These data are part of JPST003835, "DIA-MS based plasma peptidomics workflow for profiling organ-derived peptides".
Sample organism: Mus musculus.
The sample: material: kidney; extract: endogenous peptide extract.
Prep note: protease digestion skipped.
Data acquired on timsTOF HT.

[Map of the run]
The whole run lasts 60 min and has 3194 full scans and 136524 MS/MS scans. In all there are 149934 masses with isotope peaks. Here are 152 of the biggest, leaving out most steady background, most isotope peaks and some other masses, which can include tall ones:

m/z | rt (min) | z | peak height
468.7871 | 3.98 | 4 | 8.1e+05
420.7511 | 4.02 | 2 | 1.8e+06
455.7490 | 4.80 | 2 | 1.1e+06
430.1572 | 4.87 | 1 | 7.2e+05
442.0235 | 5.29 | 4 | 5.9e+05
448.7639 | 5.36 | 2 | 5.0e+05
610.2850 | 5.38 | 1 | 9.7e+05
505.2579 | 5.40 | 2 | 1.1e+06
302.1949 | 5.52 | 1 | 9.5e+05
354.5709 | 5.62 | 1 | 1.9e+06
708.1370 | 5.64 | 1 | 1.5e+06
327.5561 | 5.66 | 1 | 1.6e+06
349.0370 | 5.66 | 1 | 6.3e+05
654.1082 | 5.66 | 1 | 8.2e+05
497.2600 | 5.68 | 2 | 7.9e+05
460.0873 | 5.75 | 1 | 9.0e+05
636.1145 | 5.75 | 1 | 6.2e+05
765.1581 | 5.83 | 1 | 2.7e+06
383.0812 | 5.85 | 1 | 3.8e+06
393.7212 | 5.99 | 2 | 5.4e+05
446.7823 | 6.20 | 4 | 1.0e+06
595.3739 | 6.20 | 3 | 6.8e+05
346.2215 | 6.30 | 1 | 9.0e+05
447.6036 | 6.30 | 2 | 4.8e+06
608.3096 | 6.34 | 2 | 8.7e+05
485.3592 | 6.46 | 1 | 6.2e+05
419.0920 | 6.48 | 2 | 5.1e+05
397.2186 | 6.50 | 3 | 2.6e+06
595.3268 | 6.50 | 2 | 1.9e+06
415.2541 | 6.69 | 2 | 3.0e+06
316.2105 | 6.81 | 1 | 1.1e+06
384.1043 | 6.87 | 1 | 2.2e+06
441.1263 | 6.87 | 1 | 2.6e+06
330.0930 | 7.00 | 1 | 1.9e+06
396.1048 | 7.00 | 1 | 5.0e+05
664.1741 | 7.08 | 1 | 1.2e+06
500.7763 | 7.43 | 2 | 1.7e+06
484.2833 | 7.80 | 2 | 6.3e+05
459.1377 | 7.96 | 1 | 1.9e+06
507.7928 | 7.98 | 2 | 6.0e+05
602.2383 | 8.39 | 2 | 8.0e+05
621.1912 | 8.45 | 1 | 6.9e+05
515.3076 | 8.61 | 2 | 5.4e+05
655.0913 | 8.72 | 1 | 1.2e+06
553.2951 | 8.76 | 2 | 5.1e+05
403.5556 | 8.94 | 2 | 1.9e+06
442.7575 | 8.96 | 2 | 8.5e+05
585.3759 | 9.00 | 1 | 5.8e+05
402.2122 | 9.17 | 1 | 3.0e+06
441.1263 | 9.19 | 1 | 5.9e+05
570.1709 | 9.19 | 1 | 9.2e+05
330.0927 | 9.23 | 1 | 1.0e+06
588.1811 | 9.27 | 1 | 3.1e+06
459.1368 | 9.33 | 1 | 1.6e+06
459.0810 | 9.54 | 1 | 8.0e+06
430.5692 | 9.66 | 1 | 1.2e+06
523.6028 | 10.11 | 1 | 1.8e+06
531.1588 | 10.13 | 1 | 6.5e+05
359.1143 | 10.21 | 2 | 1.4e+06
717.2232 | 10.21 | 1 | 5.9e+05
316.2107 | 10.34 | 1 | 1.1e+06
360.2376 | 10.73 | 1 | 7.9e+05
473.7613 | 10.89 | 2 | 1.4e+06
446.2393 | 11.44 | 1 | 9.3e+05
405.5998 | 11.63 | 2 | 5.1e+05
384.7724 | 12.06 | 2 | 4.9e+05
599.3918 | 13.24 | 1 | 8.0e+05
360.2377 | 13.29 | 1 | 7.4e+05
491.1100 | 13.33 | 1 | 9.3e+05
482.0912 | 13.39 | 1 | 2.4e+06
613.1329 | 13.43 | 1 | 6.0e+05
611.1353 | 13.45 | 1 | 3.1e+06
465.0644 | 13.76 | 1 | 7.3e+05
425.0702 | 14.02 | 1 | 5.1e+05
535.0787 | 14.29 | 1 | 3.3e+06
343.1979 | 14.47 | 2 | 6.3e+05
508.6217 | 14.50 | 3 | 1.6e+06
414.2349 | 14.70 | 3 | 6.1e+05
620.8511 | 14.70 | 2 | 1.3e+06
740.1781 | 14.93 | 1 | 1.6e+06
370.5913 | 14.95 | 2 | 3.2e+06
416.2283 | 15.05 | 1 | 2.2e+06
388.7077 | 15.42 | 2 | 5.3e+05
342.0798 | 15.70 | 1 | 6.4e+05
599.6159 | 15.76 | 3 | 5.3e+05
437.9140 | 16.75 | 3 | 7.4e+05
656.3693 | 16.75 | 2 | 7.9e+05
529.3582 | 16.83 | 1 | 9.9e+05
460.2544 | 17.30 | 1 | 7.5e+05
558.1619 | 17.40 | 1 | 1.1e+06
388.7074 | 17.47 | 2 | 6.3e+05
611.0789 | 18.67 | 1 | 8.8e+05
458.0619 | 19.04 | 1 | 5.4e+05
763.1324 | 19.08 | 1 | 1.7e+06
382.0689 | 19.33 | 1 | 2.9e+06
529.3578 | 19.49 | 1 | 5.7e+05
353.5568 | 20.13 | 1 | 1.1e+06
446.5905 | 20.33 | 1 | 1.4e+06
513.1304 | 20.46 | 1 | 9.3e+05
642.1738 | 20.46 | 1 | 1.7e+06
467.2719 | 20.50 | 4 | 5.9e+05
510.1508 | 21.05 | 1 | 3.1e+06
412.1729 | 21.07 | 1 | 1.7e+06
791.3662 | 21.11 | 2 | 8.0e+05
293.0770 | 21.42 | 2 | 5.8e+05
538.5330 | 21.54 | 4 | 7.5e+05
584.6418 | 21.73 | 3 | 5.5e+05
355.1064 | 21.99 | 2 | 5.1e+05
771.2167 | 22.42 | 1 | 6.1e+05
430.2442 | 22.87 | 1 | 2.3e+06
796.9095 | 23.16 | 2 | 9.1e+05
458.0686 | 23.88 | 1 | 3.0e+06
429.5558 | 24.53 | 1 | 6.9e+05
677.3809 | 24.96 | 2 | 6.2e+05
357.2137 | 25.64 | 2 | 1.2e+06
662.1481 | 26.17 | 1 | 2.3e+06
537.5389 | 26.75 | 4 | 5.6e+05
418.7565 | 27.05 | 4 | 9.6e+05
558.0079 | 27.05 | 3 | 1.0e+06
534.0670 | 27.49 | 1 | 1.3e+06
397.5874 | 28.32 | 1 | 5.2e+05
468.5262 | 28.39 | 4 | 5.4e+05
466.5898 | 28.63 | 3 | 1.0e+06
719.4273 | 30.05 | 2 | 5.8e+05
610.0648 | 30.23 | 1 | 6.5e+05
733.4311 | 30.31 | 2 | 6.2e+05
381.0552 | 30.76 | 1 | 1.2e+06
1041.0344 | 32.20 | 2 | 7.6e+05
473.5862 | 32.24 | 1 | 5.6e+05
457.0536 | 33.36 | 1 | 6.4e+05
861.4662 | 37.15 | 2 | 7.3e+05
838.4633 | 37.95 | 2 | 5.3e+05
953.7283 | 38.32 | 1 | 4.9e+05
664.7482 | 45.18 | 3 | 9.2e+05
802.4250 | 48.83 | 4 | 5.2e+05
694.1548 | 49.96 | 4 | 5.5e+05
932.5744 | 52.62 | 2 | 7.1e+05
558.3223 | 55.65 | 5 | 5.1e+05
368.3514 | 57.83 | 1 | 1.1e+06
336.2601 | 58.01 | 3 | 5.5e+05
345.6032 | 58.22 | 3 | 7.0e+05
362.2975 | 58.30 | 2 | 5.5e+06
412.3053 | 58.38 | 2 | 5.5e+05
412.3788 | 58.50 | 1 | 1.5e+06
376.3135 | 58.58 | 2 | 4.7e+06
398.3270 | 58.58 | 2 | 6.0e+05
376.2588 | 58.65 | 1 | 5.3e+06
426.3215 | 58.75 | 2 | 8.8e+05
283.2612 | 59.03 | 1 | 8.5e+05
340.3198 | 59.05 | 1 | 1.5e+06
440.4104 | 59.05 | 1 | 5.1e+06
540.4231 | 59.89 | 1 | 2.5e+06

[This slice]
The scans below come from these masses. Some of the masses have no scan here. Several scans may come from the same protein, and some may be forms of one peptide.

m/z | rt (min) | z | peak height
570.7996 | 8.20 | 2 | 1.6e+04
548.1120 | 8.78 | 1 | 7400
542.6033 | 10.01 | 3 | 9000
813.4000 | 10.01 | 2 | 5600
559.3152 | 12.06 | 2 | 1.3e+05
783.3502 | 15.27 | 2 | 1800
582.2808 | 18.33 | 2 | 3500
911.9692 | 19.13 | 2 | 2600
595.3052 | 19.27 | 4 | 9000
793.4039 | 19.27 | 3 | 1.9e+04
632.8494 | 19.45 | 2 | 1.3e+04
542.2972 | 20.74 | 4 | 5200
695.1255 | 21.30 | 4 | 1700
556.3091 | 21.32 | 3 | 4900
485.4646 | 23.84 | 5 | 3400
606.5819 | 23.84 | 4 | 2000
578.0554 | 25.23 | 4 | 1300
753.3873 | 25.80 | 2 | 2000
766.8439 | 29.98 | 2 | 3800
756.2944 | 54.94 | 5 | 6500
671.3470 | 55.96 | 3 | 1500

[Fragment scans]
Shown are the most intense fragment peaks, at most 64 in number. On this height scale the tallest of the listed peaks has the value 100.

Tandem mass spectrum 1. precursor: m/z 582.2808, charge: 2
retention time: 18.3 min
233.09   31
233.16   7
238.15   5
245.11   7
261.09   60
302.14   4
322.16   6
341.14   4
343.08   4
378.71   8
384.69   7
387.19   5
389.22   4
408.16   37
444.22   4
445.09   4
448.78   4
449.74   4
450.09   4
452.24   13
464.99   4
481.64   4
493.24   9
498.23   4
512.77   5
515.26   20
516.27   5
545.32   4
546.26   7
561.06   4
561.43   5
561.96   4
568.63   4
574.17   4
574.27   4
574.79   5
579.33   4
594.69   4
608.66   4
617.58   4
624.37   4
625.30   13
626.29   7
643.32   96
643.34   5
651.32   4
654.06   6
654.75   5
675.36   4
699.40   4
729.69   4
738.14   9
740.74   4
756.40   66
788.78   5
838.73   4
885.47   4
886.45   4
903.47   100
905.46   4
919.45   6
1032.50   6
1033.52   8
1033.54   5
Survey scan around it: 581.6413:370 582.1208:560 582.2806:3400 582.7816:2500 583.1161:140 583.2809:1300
Candidate peptides:
1. MEFIQRGGPE (confidence 99%)
Matched peaks: {"903.47": "y8", "643.32": "y6", "756.40": "y7", "261.09": "b2", "408.16": "b3", "233.09": "a2", "515.26": "y5", "452.24": "y8++", "625.30": "y6-H2O", "378.71": "y7++", "626.29": "y6-NH3", "245.11": "y2", "919.45": "b8", "1032.50": "y9", "322.16": "y6++", "886.45": "y8-NH3", "302.14": "y3", "545.32": "internal FIQR", "389.22": "internal FIQ", "498.23": "y5-NH3", "885.47": "y8-H2O", "341.14": "y4-H2O"}

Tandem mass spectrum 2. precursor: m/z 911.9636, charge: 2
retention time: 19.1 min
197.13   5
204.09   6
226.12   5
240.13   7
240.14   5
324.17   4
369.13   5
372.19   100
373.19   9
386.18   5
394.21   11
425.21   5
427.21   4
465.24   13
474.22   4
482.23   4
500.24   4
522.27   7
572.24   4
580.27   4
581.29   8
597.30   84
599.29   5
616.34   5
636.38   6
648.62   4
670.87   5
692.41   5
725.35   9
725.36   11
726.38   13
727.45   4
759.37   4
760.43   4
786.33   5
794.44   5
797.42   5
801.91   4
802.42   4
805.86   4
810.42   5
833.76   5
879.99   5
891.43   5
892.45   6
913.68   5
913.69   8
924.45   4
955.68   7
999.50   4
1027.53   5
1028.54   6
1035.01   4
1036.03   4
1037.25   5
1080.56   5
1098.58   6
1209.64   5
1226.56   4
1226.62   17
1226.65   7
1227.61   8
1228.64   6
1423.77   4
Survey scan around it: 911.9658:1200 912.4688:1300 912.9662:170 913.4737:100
Candidate peptides:
1. PVVLTSGTGSQAQPQPAAN (confidence 99%)
Matched peaks: {"372.19": "y4", "597.30": "y6", "1226.62": "b13", "465.24": "internal PQPAA", "394.21": "internal PQPA", "725.36": "y7", "204.09": "y2", "1028.54": "b11 isotope", "1098.58": "b12", "636.38": "b7-H2O", "1027.53": "b11", "1080.56": "b12-H2O", "425.21": "internal QAQP", "794.44": "b9-H2O", "197.13": "b2", "226.12": "internal QP", "580.27": "y6-NH3", "924.45": "y9", "1226.56": "y13", "500.24": "y5"}

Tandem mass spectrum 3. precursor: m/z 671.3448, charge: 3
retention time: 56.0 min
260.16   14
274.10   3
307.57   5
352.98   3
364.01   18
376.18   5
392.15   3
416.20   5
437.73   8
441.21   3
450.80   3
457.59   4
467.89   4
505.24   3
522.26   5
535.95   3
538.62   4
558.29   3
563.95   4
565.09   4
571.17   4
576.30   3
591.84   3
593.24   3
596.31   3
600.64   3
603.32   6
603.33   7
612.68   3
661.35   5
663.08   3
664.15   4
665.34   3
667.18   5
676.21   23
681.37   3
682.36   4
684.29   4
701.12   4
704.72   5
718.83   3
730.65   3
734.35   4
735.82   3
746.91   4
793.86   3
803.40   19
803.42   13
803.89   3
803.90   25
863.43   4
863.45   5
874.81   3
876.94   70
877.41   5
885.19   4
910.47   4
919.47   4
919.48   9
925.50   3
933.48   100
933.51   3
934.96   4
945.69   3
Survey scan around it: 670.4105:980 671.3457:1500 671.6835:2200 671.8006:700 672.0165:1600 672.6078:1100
Candidate peptides:
1. LRFADEFNRLVEDFLQ (confidence 90%)
Matched peaks: {"933.48": "b15++", "876.94": "b14++", "803.90": "b13++ isotope", "803.40": "b13++", "260.16": "y2", "603.33": "b5", "863.45": "y7", "376.18": "internal DFL", "522.26": "y4", "558.29": "y9-H2O++", "392.15": "internal DEF", "681.37": "b11++", "505.24": "y4-NH3", "665.34": "precursor-H2O+++"}

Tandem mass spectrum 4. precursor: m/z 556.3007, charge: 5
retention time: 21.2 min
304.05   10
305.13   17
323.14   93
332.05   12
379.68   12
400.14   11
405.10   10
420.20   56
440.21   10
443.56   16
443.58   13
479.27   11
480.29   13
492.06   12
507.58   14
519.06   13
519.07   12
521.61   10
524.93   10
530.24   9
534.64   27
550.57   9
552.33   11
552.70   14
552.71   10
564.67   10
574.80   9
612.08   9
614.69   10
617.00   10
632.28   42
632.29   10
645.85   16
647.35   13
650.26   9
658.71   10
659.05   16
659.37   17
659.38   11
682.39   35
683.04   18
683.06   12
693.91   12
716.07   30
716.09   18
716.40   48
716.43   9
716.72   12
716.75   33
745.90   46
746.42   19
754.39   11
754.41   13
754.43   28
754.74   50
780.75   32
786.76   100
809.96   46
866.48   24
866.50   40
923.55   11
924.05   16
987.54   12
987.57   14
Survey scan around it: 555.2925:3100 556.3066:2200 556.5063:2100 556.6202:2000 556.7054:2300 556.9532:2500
Candidate peptides:
1. HQGPPDTAEIIKSLPQKYRRKPMS (confidence 90%)
Matched peaks: {"786.76": "y20+++", "323.14": "b3", "420.20": "b4", "809.96": "y13++", "745.90": "y12++", "632.28": "b6", "866.50": "y14++", "682.39": "y17+++", "716.07": "y18+++", "754.43": "y19+++", "305.13": "b3-H2O", "645.85": "y10++", "552.70": "precursor-H2O^5", "987.57": "y16++", "658.71": "y16+++"}

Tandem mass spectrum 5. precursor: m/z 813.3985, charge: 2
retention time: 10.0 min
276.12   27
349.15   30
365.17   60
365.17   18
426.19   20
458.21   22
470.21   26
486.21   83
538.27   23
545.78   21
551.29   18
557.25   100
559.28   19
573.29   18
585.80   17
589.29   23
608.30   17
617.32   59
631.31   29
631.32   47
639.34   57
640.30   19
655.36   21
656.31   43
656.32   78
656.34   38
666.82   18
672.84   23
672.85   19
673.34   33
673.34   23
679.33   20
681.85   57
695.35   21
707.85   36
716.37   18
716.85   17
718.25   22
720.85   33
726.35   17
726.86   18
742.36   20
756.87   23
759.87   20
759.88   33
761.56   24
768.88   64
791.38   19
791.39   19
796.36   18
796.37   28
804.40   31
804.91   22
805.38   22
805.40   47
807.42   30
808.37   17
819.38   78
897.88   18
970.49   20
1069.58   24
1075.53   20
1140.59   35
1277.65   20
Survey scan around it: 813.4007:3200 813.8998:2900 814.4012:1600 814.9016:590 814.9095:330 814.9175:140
Candidate peptides:
1. NAYHAVYKQSVTSSA (confidence 99%)
Matched peaks: {"557.25": "b5", "486.21": "b4", "819.38": "b7", "656.32": "b6", "768.88": "b14++", "365.17": "y4", "639.34": "y12++", "681.85": "b12++", "631.32": "b11++", "1140.59": "y11", "673.34": "b12-NH3++", "720.85": "y13++", "804.40": "precursor-H2O++", "349.15": "b3", "807.42": "y8", "276.12": "internal TSS", "672.84": "b12-H2O++", "673.34": "b12-H2O++ isotope", "538.27": "b9++", "458.21": "a4", "759.87": "b14-H2O++", "970.49": "y9", "1075.53": "b9", "679.33": "y7", "1277.65": "y12", "791.38": "a7", "716.37": "b13-H2O++", "716.85": "b13-NH3++"}

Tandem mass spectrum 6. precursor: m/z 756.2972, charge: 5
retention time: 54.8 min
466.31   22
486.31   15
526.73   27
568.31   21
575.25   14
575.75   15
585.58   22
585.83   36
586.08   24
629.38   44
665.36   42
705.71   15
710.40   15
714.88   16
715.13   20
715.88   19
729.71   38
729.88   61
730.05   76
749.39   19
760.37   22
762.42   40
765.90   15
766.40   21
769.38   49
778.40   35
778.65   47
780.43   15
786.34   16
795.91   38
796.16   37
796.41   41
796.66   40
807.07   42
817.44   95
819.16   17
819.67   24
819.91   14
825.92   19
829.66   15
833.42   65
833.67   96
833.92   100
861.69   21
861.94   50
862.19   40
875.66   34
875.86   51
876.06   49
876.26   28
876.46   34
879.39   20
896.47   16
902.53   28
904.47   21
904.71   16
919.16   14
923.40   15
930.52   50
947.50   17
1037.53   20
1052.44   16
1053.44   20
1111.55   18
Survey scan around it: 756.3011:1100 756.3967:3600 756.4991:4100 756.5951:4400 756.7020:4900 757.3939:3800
Candidate peptides: none found

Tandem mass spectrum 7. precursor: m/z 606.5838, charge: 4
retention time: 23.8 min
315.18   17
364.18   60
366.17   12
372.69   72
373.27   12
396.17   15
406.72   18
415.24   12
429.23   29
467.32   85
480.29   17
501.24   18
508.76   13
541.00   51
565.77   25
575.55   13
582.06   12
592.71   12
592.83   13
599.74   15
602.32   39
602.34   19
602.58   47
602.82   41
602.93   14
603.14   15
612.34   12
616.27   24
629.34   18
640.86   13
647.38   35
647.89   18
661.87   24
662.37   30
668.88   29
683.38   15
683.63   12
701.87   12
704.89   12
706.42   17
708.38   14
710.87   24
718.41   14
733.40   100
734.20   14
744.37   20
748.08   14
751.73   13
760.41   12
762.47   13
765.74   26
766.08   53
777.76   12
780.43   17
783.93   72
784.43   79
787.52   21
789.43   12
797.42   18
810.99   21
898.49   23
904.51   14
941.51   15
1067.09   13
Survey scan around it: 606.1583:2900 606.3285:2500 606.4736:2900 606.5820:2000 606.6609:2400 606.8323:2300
Candidate peptides:
1. KSLYHDITGDTSGDYRKILLK (confidence 90%)
Matched peaks: {"733.40": "y13++", "467.32": "y7++", "784.43": "y14++ isotope", "372.69": "b6++", "783.93": "y14++", "364.18": "b6-NH3++", "766.08": "y20+++ isotope", "602.58": "precursor-NH3++++ isotope", "602.82": "precursor-NH3++++ 2nd isotope", "602.32": "precursor-NH3++++", "647.38": "y11++", "429.23": "b7++", "765.74": "y20+++", "565.77": "b10++", "744.37": "b6", "501.24": "internal SLYH", "629.34": "b5", "315.18": "b5++", "704.89": "y12++"}

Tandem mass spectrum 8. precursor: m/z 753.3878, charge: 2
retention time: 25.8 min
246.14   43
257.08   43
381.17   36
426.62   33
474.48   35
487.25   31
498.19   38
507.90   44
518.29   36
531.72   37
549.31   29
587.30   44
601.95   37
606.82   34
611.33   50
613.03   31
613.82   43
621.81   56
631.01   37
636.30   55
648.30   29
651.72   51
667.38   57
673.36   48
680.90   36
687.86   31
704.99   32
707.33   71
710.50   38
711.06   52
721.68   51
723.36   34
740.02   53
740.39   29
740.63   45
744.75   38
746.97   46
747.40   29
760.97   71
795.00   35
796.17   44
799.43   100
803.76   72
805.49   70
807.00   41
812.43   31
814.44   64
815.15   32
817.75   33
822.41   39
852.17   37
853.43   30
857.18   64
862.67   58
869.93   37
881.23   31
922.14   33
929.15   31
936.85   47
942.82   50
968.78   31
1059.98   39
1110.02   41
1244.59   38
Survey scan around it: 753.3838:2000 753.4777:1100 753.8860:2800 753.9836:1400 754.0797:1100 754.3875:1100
Candidate peptides:
1. SGKTDFAPQLQSLN (confidence 90%)
Matched peaks: {"799.43": "y7", "707.33": "b7", "621.81": "b12-H2O++", "636.30": "b6", "587.30": "b11++", "246.14": "y2", "853.43": "y8-NH3"}

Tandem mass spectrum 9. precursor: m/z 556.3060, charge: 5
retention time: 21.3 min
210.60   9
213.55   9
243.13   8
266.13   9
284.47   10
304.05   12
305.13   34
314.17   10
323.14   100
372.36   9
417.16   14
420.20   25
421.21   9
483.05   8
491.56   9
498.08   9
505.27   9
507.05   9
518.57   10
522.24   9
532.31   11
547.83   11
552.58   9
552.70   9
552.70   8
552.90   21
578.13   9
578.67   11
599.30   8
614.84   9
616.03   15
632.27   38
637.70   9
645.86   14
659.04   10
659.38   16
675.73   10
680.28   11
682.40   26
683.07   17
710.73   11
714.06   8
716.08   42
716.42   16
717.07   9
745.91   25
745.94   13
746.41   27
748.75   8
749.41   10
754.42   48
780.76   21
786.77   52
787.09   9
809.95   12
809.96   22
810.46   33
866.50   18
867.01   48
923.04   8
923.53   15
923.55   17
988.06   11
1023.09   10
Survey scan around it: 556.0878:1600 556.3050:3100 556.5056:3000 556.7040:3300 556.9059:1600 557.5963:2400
Same precursor as scan 4 and at about the same time. The peaks in common include scan 4's y10++, y12++, y13++, y14++, y17+++, y18+++, y19+++ and y20+++.
Candidate peptides:
1. HQGPPDTAEIIKSLPQKYRRKPMS (confidence 90%)
Matched peaks: {"323.14": "b3", "786.77": "y20+++", "754.42": "y19+++", "716.08": "y18+++", "632.27": "b6", "305.13": "b3-H2O", "810.46": "y13++ isotope", "746.41": "y12++ isotope", "682.40": "y17+++", "420.20": "b4", "745.91": "y12++", "809.96": "y13++", "552.90": "precursor-NH3^5", "866.50": "y14++", "923.53": "y15++ isotope", "417.16": "internal DTAE", "645.86": "y10++", "314.17": "internal AEI", "1023.09": "y17++", "266.13": "b2", "210.60": "b4++", "923.04": "y15++", "552.70": "precursor-H2O^5"}

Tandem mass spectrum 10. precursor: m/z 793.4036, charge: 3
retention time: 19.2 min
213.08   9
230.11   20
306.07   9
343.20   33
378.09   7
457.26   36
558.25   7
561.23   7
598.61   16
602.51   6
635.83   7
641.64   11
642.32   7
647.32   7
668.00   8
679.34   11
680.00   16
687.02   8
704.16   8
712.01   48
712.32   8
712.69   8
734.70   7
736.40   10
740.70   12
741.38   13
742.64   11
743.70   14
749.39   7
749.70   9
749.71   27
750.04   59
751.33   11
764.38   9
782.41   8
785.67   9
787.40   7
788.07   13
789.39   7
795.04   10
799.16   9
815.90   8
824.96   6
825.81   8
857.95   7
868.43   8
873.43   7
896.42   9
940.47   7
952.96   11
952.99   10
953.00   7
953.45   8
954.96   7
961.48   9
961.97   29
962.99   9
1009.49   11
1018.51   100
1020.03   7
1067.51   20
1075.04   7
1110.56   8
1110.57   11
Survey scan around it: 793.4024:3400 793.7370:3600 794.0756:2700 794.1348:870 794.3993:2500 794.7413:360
Candidate peptides:
1. SAALPSHSSAISQHSKGSTSPDLL (confidence 90%)
Matched peaks: {"1018.51": "y20++", "457.26": "y4", "343.20": "b4", "230.11": "b3", "1067.51": "b22++", "679.34": "b14-NH3++", "952.96": "b20-NH3++", "1009.49": "y20-H2O++", "961.48": "b20++", "1110.56": "y22++", "1075.04": "y21++", "787.40": "precursor-H2O+++", "789.39": "y8"}

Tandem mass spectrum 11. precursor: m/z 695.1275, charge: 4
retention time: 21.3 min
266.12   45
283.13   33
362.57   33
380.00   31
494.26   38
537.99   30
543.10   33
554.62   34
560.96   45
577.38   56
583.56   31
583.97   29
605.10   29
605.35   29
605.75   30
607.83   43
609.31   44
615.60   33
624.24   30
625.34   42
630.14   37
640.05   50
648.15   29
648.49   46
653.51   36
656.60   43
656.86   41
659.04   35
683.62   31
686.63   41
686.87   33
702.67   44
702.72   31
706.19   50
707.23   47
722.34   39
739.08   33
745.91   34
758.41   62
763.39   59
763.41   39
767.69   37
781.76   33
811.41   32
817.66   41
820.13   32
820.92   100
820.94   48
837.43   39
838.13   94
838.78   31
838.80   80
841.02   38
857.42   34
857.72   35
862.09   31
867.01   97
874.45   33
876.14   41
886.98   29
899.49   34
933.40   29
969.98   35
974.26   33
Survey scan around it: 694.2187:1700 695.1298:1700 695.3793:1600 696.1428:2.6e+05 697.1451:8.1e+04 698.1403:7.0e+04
Candidate peptides:
1. HQGPPDTAEIIKSLPQKYRRKPMS (confidence 60%)
Matched peaks: {"838.13": "y22+++", "266.12": "b2", "745.91": "y12++", "933.40": "b9"}

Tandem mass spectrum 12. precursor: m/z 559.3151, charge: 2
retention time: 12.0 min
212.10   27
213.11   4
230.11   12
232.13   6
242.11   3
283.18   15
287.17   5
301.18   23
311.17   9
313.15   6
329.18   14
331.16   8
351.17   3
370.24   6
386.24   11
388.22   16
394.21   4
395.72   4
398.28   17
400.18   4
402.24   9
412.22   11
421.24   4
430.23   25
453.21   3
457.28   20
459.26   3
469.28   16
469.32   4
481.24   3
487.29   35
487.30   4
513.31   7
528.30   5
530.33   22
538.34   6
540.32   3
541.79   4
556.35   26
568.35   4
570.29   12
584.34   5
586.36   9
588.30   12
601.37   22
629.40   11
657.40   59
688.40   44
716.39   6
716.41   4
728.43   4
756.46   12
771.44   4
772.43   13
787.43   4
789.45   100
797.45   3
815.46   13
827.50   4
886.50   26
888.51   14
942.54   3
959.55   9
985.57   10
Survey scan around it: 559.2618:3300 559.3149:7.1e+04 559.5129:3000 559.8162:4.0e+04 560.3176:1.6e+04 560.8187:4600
Candidate peptides:
1. GTAVTSAKVAVN (confidence 99%)
Matched peaks: {"789.45": "y8", "688.40": "y7", "212.10": "b3-H2O", "886.50": "b10", "430.23": "b5", "301.18": "y6++", "601.37": "y6", "530.33": "y5", "398.28": "internal KVAV", "388.22": "internal TSAK", "329.18": "b4", "888.51": "y9", "815.46": "b9", "772.43": "y8-NH3", "230.11": "b3", "570.29": "b7-H2O", "588.30": "b7", "386.24": "internal SAKV", "412.22": "b5-H2O", "985.57": "b11", "959.55": "y10", "402.24": "y4", "311.17": "b4-H2O", "513.31": "y5-NH3", "370.24": "internal AKVA", "716.39": "b8", "232.13": "y2", "584.34": "y6-NH3", "771.44": "y8-H2O", "797.45": "b9-H2O"}

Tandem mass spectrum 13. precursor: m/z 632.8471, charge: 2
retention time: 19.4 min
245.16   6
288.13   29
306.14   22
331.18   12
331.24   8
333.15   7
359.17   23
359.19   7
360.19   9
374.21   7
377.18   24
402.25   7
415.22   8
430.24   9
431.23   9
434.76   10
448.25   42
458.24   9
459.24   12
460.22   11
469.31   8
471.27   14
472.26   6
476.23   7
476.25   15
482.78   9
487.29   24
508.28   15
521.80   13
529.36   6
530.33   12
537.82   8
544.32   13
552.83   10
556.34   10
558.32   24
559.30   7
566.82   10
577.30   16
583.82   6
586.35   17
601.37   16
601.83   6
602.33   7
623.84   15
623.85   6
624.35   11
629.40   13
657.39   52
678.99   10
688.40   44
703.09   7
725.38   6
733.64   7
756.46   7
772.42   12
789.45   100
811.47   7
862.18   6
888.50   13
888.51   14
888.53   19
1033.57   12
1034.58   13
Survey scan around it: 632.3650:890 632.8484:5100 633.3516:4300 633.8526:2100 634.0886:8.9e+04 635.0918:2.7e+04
Relative to scan 12, this peptide measures about 147.06 Da heavier. The peaks in common include that scan's y5, y6, y7, y8 and y9. Shifted by that mass: that scan's b3 to 377.18 (b4 here), b4 to 476.25 (b5 here), b5 to 577.30 (b6 here), b10 to 1033.57 (b11 here).
Candidate peptides:
1. FGTAVTSAKVAVN (confidence 99%)
Matched peaks: {"789.45": "y8", "688.40": "y7", "448.25": "a5", "377.18": "b4", "359.17": "b4-H2O", "306.14": "b3", "577.30": "b6", "601.37": "y6", "476.25": "b5", "508.28": "b11-H2O++", "888.51": "y9", "471.27": "y10-H2O++", "1034.58": "b11 isotope", "521.80": "y11-H2O++", "530.33": "y5", "772.42": "y8-NH3", "1033.57": "b11", "566.82": "b12++", "458.24": "b5-H2O", "359.19": "internal AVTS", "623.85": "precursor-H2O++"}

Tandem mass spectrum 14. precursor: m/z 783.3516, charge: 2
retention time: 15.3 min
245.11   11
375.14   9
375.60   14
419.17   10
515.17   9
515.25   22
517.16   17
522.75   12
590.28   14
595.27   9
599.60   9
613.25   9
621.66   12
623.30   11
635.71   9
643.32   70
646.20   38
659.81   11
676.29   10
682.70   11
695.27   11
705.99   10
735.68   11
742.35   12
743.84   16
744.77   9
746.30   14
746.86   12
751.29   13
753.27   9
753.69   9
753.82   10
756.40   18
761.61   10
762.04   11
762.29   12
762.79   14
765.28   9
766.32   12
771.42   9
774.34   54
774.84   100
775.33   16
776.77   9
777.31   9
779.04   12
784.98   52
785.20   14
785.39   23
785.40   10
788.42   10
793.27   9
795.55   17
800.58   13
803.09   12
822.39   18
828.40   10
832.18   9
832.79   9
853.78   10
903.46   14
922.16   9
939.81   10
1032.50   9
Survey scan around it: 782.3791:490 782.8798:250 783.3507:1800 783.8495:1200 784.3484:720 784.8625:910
Compared with scan 1, this peptide measures about 402.14 Da heavier. The peaks in common include scan 1's y2, y5, y6, y7, y8 and y9.
Candidate peptides:
1. QEEM[Oxidation]EFIQRGGPE (confidence 99%)
Matched peaks: {"774.84": "precursor-NH3++", "643.32": "y6", "774.34": "precursor-H2O++", "646.20": "b5-NH3", "515.25": "y5", "756.40": "y7", "517.16": "b4-NH3", "590.28": "y10++", "903.46": "y8", "746.30": "b6-CH4SO", "245.11": "y2", "595.27": "b9-H2O++", "1032.50": "y9", "793.27": "b6-NH3"}

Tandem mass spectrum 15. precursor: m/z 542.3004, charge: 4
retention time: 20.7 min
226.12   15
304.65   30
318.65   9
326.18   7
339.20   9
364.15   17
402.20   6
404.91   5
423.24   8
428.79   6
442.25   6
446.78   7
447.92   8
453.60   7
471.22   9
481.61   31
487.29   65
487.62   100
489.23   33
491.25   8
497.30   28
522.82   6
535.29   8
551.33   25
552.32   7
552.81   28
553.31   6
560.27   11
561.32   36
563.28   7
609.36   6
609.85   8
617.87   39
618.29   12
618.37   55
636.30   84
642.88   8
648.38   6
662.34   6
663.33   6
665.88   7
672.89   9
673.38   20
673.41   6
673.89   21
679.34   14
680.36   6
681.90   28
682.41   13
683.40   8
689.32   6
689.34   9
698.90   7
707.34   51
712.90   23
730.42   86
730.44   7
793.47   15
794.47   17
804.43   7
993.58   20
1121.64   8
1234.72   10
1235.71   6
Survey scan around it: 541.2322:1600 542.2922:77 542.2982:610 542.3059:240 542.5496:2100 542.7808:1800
Candidate peptides:
1. SGKTDFAPQLQSLNKKRFT (confidence 99%)
Matched peaks: {"487.62": "y12+++ isotope", "730.42": "y12++", "636.30": "b6", "487.29": "y12+++", "618.37": "y10++ isotope", "707.34": "b7", "617.87": "y10++", "561.32": "y9++", "489.23": "b5", "681.90": "y11++", "552.81": "y9-NH3++", "497.30": "y8++", "551.33": "y4", "673.89": "y11-NH3++ isotope", "673.38": "y11-NH3++", "993.58": "y8", "364.15": "internal TDF", "793.47": "y6", "679.34": "a7", "618.29": "b6-H2O", "1234.72": "y10", "672.89": "y11-H2O++", "318.65": "b6++", "471.22": "b5-H2O", "423.24": "y3", "1121.64": "y9", "552.32": "y9-H2O++", "689.32": "b7-H2O", "609.36": "y10-NH3++"}

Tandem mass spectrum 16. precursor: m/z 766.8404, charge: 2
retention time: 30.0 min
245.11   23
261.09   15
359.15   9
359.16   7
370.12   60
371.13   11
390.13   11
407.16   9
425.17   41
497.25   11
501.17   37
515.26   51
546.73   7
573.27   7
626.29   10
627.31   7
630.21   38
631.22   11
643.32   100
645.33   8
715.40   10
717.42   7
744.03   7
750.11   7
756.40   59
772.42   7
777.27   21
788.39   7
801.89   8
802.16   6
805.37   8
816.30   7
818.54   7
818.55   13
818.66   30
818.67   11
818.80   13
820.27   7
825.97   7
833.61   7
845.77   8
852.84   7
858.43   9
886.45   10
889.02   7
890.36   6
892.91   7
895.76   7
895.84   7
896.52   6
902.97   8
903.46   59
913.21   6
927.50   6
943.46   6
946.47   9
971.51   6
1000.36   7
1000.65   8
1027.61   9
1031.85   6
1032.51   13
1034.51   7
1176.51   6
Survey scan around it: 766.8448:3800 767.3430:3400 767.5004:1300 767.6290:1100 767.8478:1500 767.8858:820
Compared with scan 14, this peptide measures about 33.02 Da lighter. Shared peaks include that scan's y2, y5, y6, y7, y8 and y9.
Candidate peptides:
1. [Gln->pyro-Glu]-QEEMEFIQRGGPE (confidence 99%)
Matched peaks: {"643.32": "y6", "370.12": "b3", "903.46": "y8", "756.40": "y7", "515.26": "y5", "630.21": "b5", "501.17": "b4", "245.11": "y2", "777.27": "b6", "1032.51": "y9", "390.13": "internal EEM", "497.25": "y5-H2O", "886.45": "y8-NH3", "626.29": "y6-NH3", "359.16": "y4", "573.27": "y10-H2O++", "890.36": "b7"}

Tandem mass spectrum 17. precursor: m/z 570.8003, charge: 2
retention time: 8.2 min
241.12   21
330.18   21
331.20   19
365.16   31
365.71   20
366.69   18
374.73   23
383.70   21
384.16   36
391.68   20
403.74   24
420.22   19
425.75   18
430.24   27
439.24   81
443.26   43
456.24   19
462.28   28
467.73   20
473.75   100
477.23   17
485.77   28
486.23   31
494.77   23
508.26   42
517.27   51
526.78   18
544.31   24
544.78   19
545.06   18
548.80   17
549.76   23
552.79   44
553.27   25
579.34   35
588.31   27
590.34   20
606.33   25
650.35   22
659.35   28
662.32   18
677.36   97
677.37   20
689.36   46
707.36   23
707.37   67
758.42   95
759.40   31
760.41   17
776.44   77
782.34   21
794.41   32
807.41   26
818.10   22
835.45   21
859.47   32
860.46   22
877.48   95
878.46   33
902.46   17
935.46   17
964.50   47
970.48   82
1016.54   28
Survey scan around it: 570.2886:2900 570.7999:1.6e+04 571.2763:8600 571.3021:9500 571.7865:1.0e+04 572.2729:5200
Against scan 5, this peptide measures about 485.20 Da lighter. Shared peaks include that scan's y4, y8 and y9. Moved by the same mass, divided by the ion's charge: scan 5's b9 to 590.34 (b5 here), b12++ to 439.24 (b8++ here).
Candidate peptides:
1. AVYKQSVTSSA (confidence 99%)
Matched peaks: {"473.75": "b9-H2O++", "677.36": "b6", "758.42": "b7-H2O", "877.48": "b8", "970.48": "y9", "439.24": "b8++", "776.44": "b7", "517.27": "b10-H2O++", "964.50": "b9", "443.26": "internal KQSV", "859.47": "b8-H2O", "365.16": "y4", "759.40": "b7-NH3", "659.35": "b6-H2O", "462.28": "b4", "430.24": "b8-H2O++", "807.41": "y8", "860.46": "b8-NH3", "330.18": "b6-H2O++", "590.34": "b5", "420.22": "internal YKQ", "477.23": "y9-NH3++"}

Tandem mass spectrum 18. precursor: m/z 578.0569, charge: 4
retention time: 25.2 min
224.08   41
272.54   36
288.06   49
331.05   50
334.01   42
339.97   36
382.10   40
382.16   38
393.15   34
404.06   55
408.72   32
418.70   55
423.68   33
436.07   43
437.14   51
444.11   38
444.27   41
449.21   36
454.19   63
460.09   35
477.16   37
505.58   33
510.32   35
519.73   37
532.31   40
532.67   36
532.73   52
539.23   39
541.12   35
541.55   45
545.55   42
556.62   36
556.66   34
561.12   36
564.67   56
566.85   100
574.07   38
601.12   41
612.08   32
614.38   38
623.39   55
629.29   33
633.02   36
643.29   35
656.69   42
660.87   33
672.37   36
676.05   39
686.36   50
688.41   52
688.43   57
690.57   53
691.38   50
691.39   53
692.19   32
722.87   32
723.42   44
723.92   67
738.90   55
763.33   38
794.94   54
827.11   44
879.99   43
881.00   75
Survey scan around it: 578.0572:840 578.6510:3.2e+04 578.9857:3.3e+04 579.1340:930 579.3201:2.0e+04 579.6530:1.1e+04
Candidate peptides:
1. MHQGPPDTAEIIKSLPQKYR (confidence 90%)
Matched peaks: {"566.85": "y9++", "723.92": "y12++ isotope", "454.19": "b4", "623.39": "y10++", "532.73": "b10++", "691.38": "y5", "723.42": "y12++", "879.99": "y15++", "763.33": "b7", "382.16": "b7++", "614.38": "y10-H2O++", "423.68": "b8-H2O++"}

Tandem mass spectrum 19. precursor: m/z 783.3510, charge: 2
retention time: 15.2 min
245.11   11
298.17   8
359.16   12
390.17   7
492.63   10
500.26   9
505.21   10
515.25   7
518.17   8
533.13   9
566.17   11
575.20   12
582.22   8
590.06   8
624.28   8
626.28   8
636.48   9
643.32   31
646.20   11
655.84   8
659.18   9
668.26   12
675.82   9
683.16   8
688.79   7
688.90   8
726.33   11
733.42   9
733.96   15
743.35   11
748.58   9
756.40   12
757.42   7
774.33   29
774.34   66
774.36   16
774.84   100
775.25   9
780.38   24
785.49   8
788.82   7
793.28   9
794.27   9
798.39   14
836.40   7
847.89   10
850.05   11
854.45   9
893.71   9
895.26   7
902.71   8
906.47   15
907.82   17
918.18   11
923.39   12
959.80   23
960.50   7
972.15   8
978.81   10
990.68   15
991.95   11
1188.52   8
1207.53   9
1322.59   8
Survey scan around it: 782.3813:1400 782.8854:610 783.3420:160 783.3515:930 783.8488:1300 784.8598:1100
Same precursor as scan 14 and at about the same time. Recurring here: scan 14's y2, y5, y6 and y7.
Candidate peptides:
1. QEEM[Oxidation]EFIQRGGPE (confidence 90%)
Matched peaks: {"774.84": "precursor-NH3++", "774.34": "precursor-H2O++", "643.32": "y6", "756.40": "y7", "923.39": "b7", "359.16": "y4", "245.11": "y2", "646.20": "b5-NH3", "793.28": "b6-NH3", "1207.53": "b9", "626.28": "y6-NH3", "624.28": "b10-NH3++", "515.25": "y5"}

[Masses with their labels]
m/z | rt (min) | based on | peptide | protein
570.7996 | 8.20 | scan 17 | AVYKQSVTSSA | Nckap1
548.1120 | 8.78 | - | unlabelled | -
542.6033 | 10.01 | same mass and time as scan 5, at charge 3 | NAYHAVYKQSVTSSA | Nckap1
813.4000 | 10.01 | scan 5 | NAYHAVYKQSVTSSA | Nckap1
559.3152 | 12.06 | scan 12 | GTAVTSAKVAVN | Bphl
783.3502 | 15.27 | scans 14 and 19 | QEEM[Oxidation]EFIQRGGPE | Kgd4
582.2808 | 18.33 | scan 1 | MEFIQRGGPE | Kgd4
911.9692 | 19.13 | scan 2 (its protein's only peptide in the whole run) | PVVLTSGTGSQAQPQPAAN | Pum1 (rests on one peptide)
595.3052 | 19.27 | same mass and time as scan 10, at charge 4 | SAALPSHSSAISQHSKGSTSPDLL | Kgd4
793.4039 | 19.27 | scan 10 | SAALPSHSSAISQHSKGSTSPDLL | Kgd4
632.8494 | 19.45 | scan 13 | FGTAVTSAKVAVN | Bphl
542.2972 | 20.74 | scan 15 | SGKTDFAPQLQSLNKKRFT | Bphl
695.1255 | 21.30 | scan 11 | HQGPPDTAEIIKSLPQKYRRKPMS (uncertain) | Kgd4, if the peptide is right
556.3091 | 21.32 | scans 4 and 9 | HQGPPDTAEIIKSLPQKYRRKPMS | Kgd4
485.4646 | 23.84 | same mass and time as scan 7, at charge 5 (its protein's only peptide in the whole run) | KSLYHDITGDTSGDYRKILLK | Anxa11 (rests on one peptide)
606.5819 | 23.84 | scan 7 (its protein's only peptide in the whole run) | KSLYHDITGDTSGDYRKILLK | Anxa11 (rests on one peptide)
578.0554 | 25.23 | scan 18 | MHQGPPDTAEIIKSLPQKYR | Kgd4
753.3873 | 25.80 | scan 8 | SGKTDFAPQLQSLN | Bphl
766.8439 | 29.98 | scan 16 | [Gln->pyro-Glu]-QEEMEFIQRGGPE | Kgd4
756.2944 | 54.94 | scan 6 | unlabelled | -
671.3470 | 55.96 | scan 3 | LRFADEFNRLVEDFLQ | Bphl

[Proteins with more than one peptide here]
- Scans 1, 4, 9, 10, 14, 16, 18 and 19: 5 peptides of Alpha-ketoglutarate dehydrogenase component 4 (Kgd4, Q9CQX8). These scans cover residues 41-102 of its 102 residues. Scan 11 may belong here too.
- Scans 3, 8, 12, 13 and 15: 5 peptides of Serine hydrolase BPHL (Bphl, Q8R164). These scans cover residues 35-47, 72-90 and 276-291 of its 291 residues.
- Scans 5 and 17: 2 peptides of Nck-associated protein 1 (Nckap1, P28660). These scans cover residues 1114-1128 of its 1128 residues.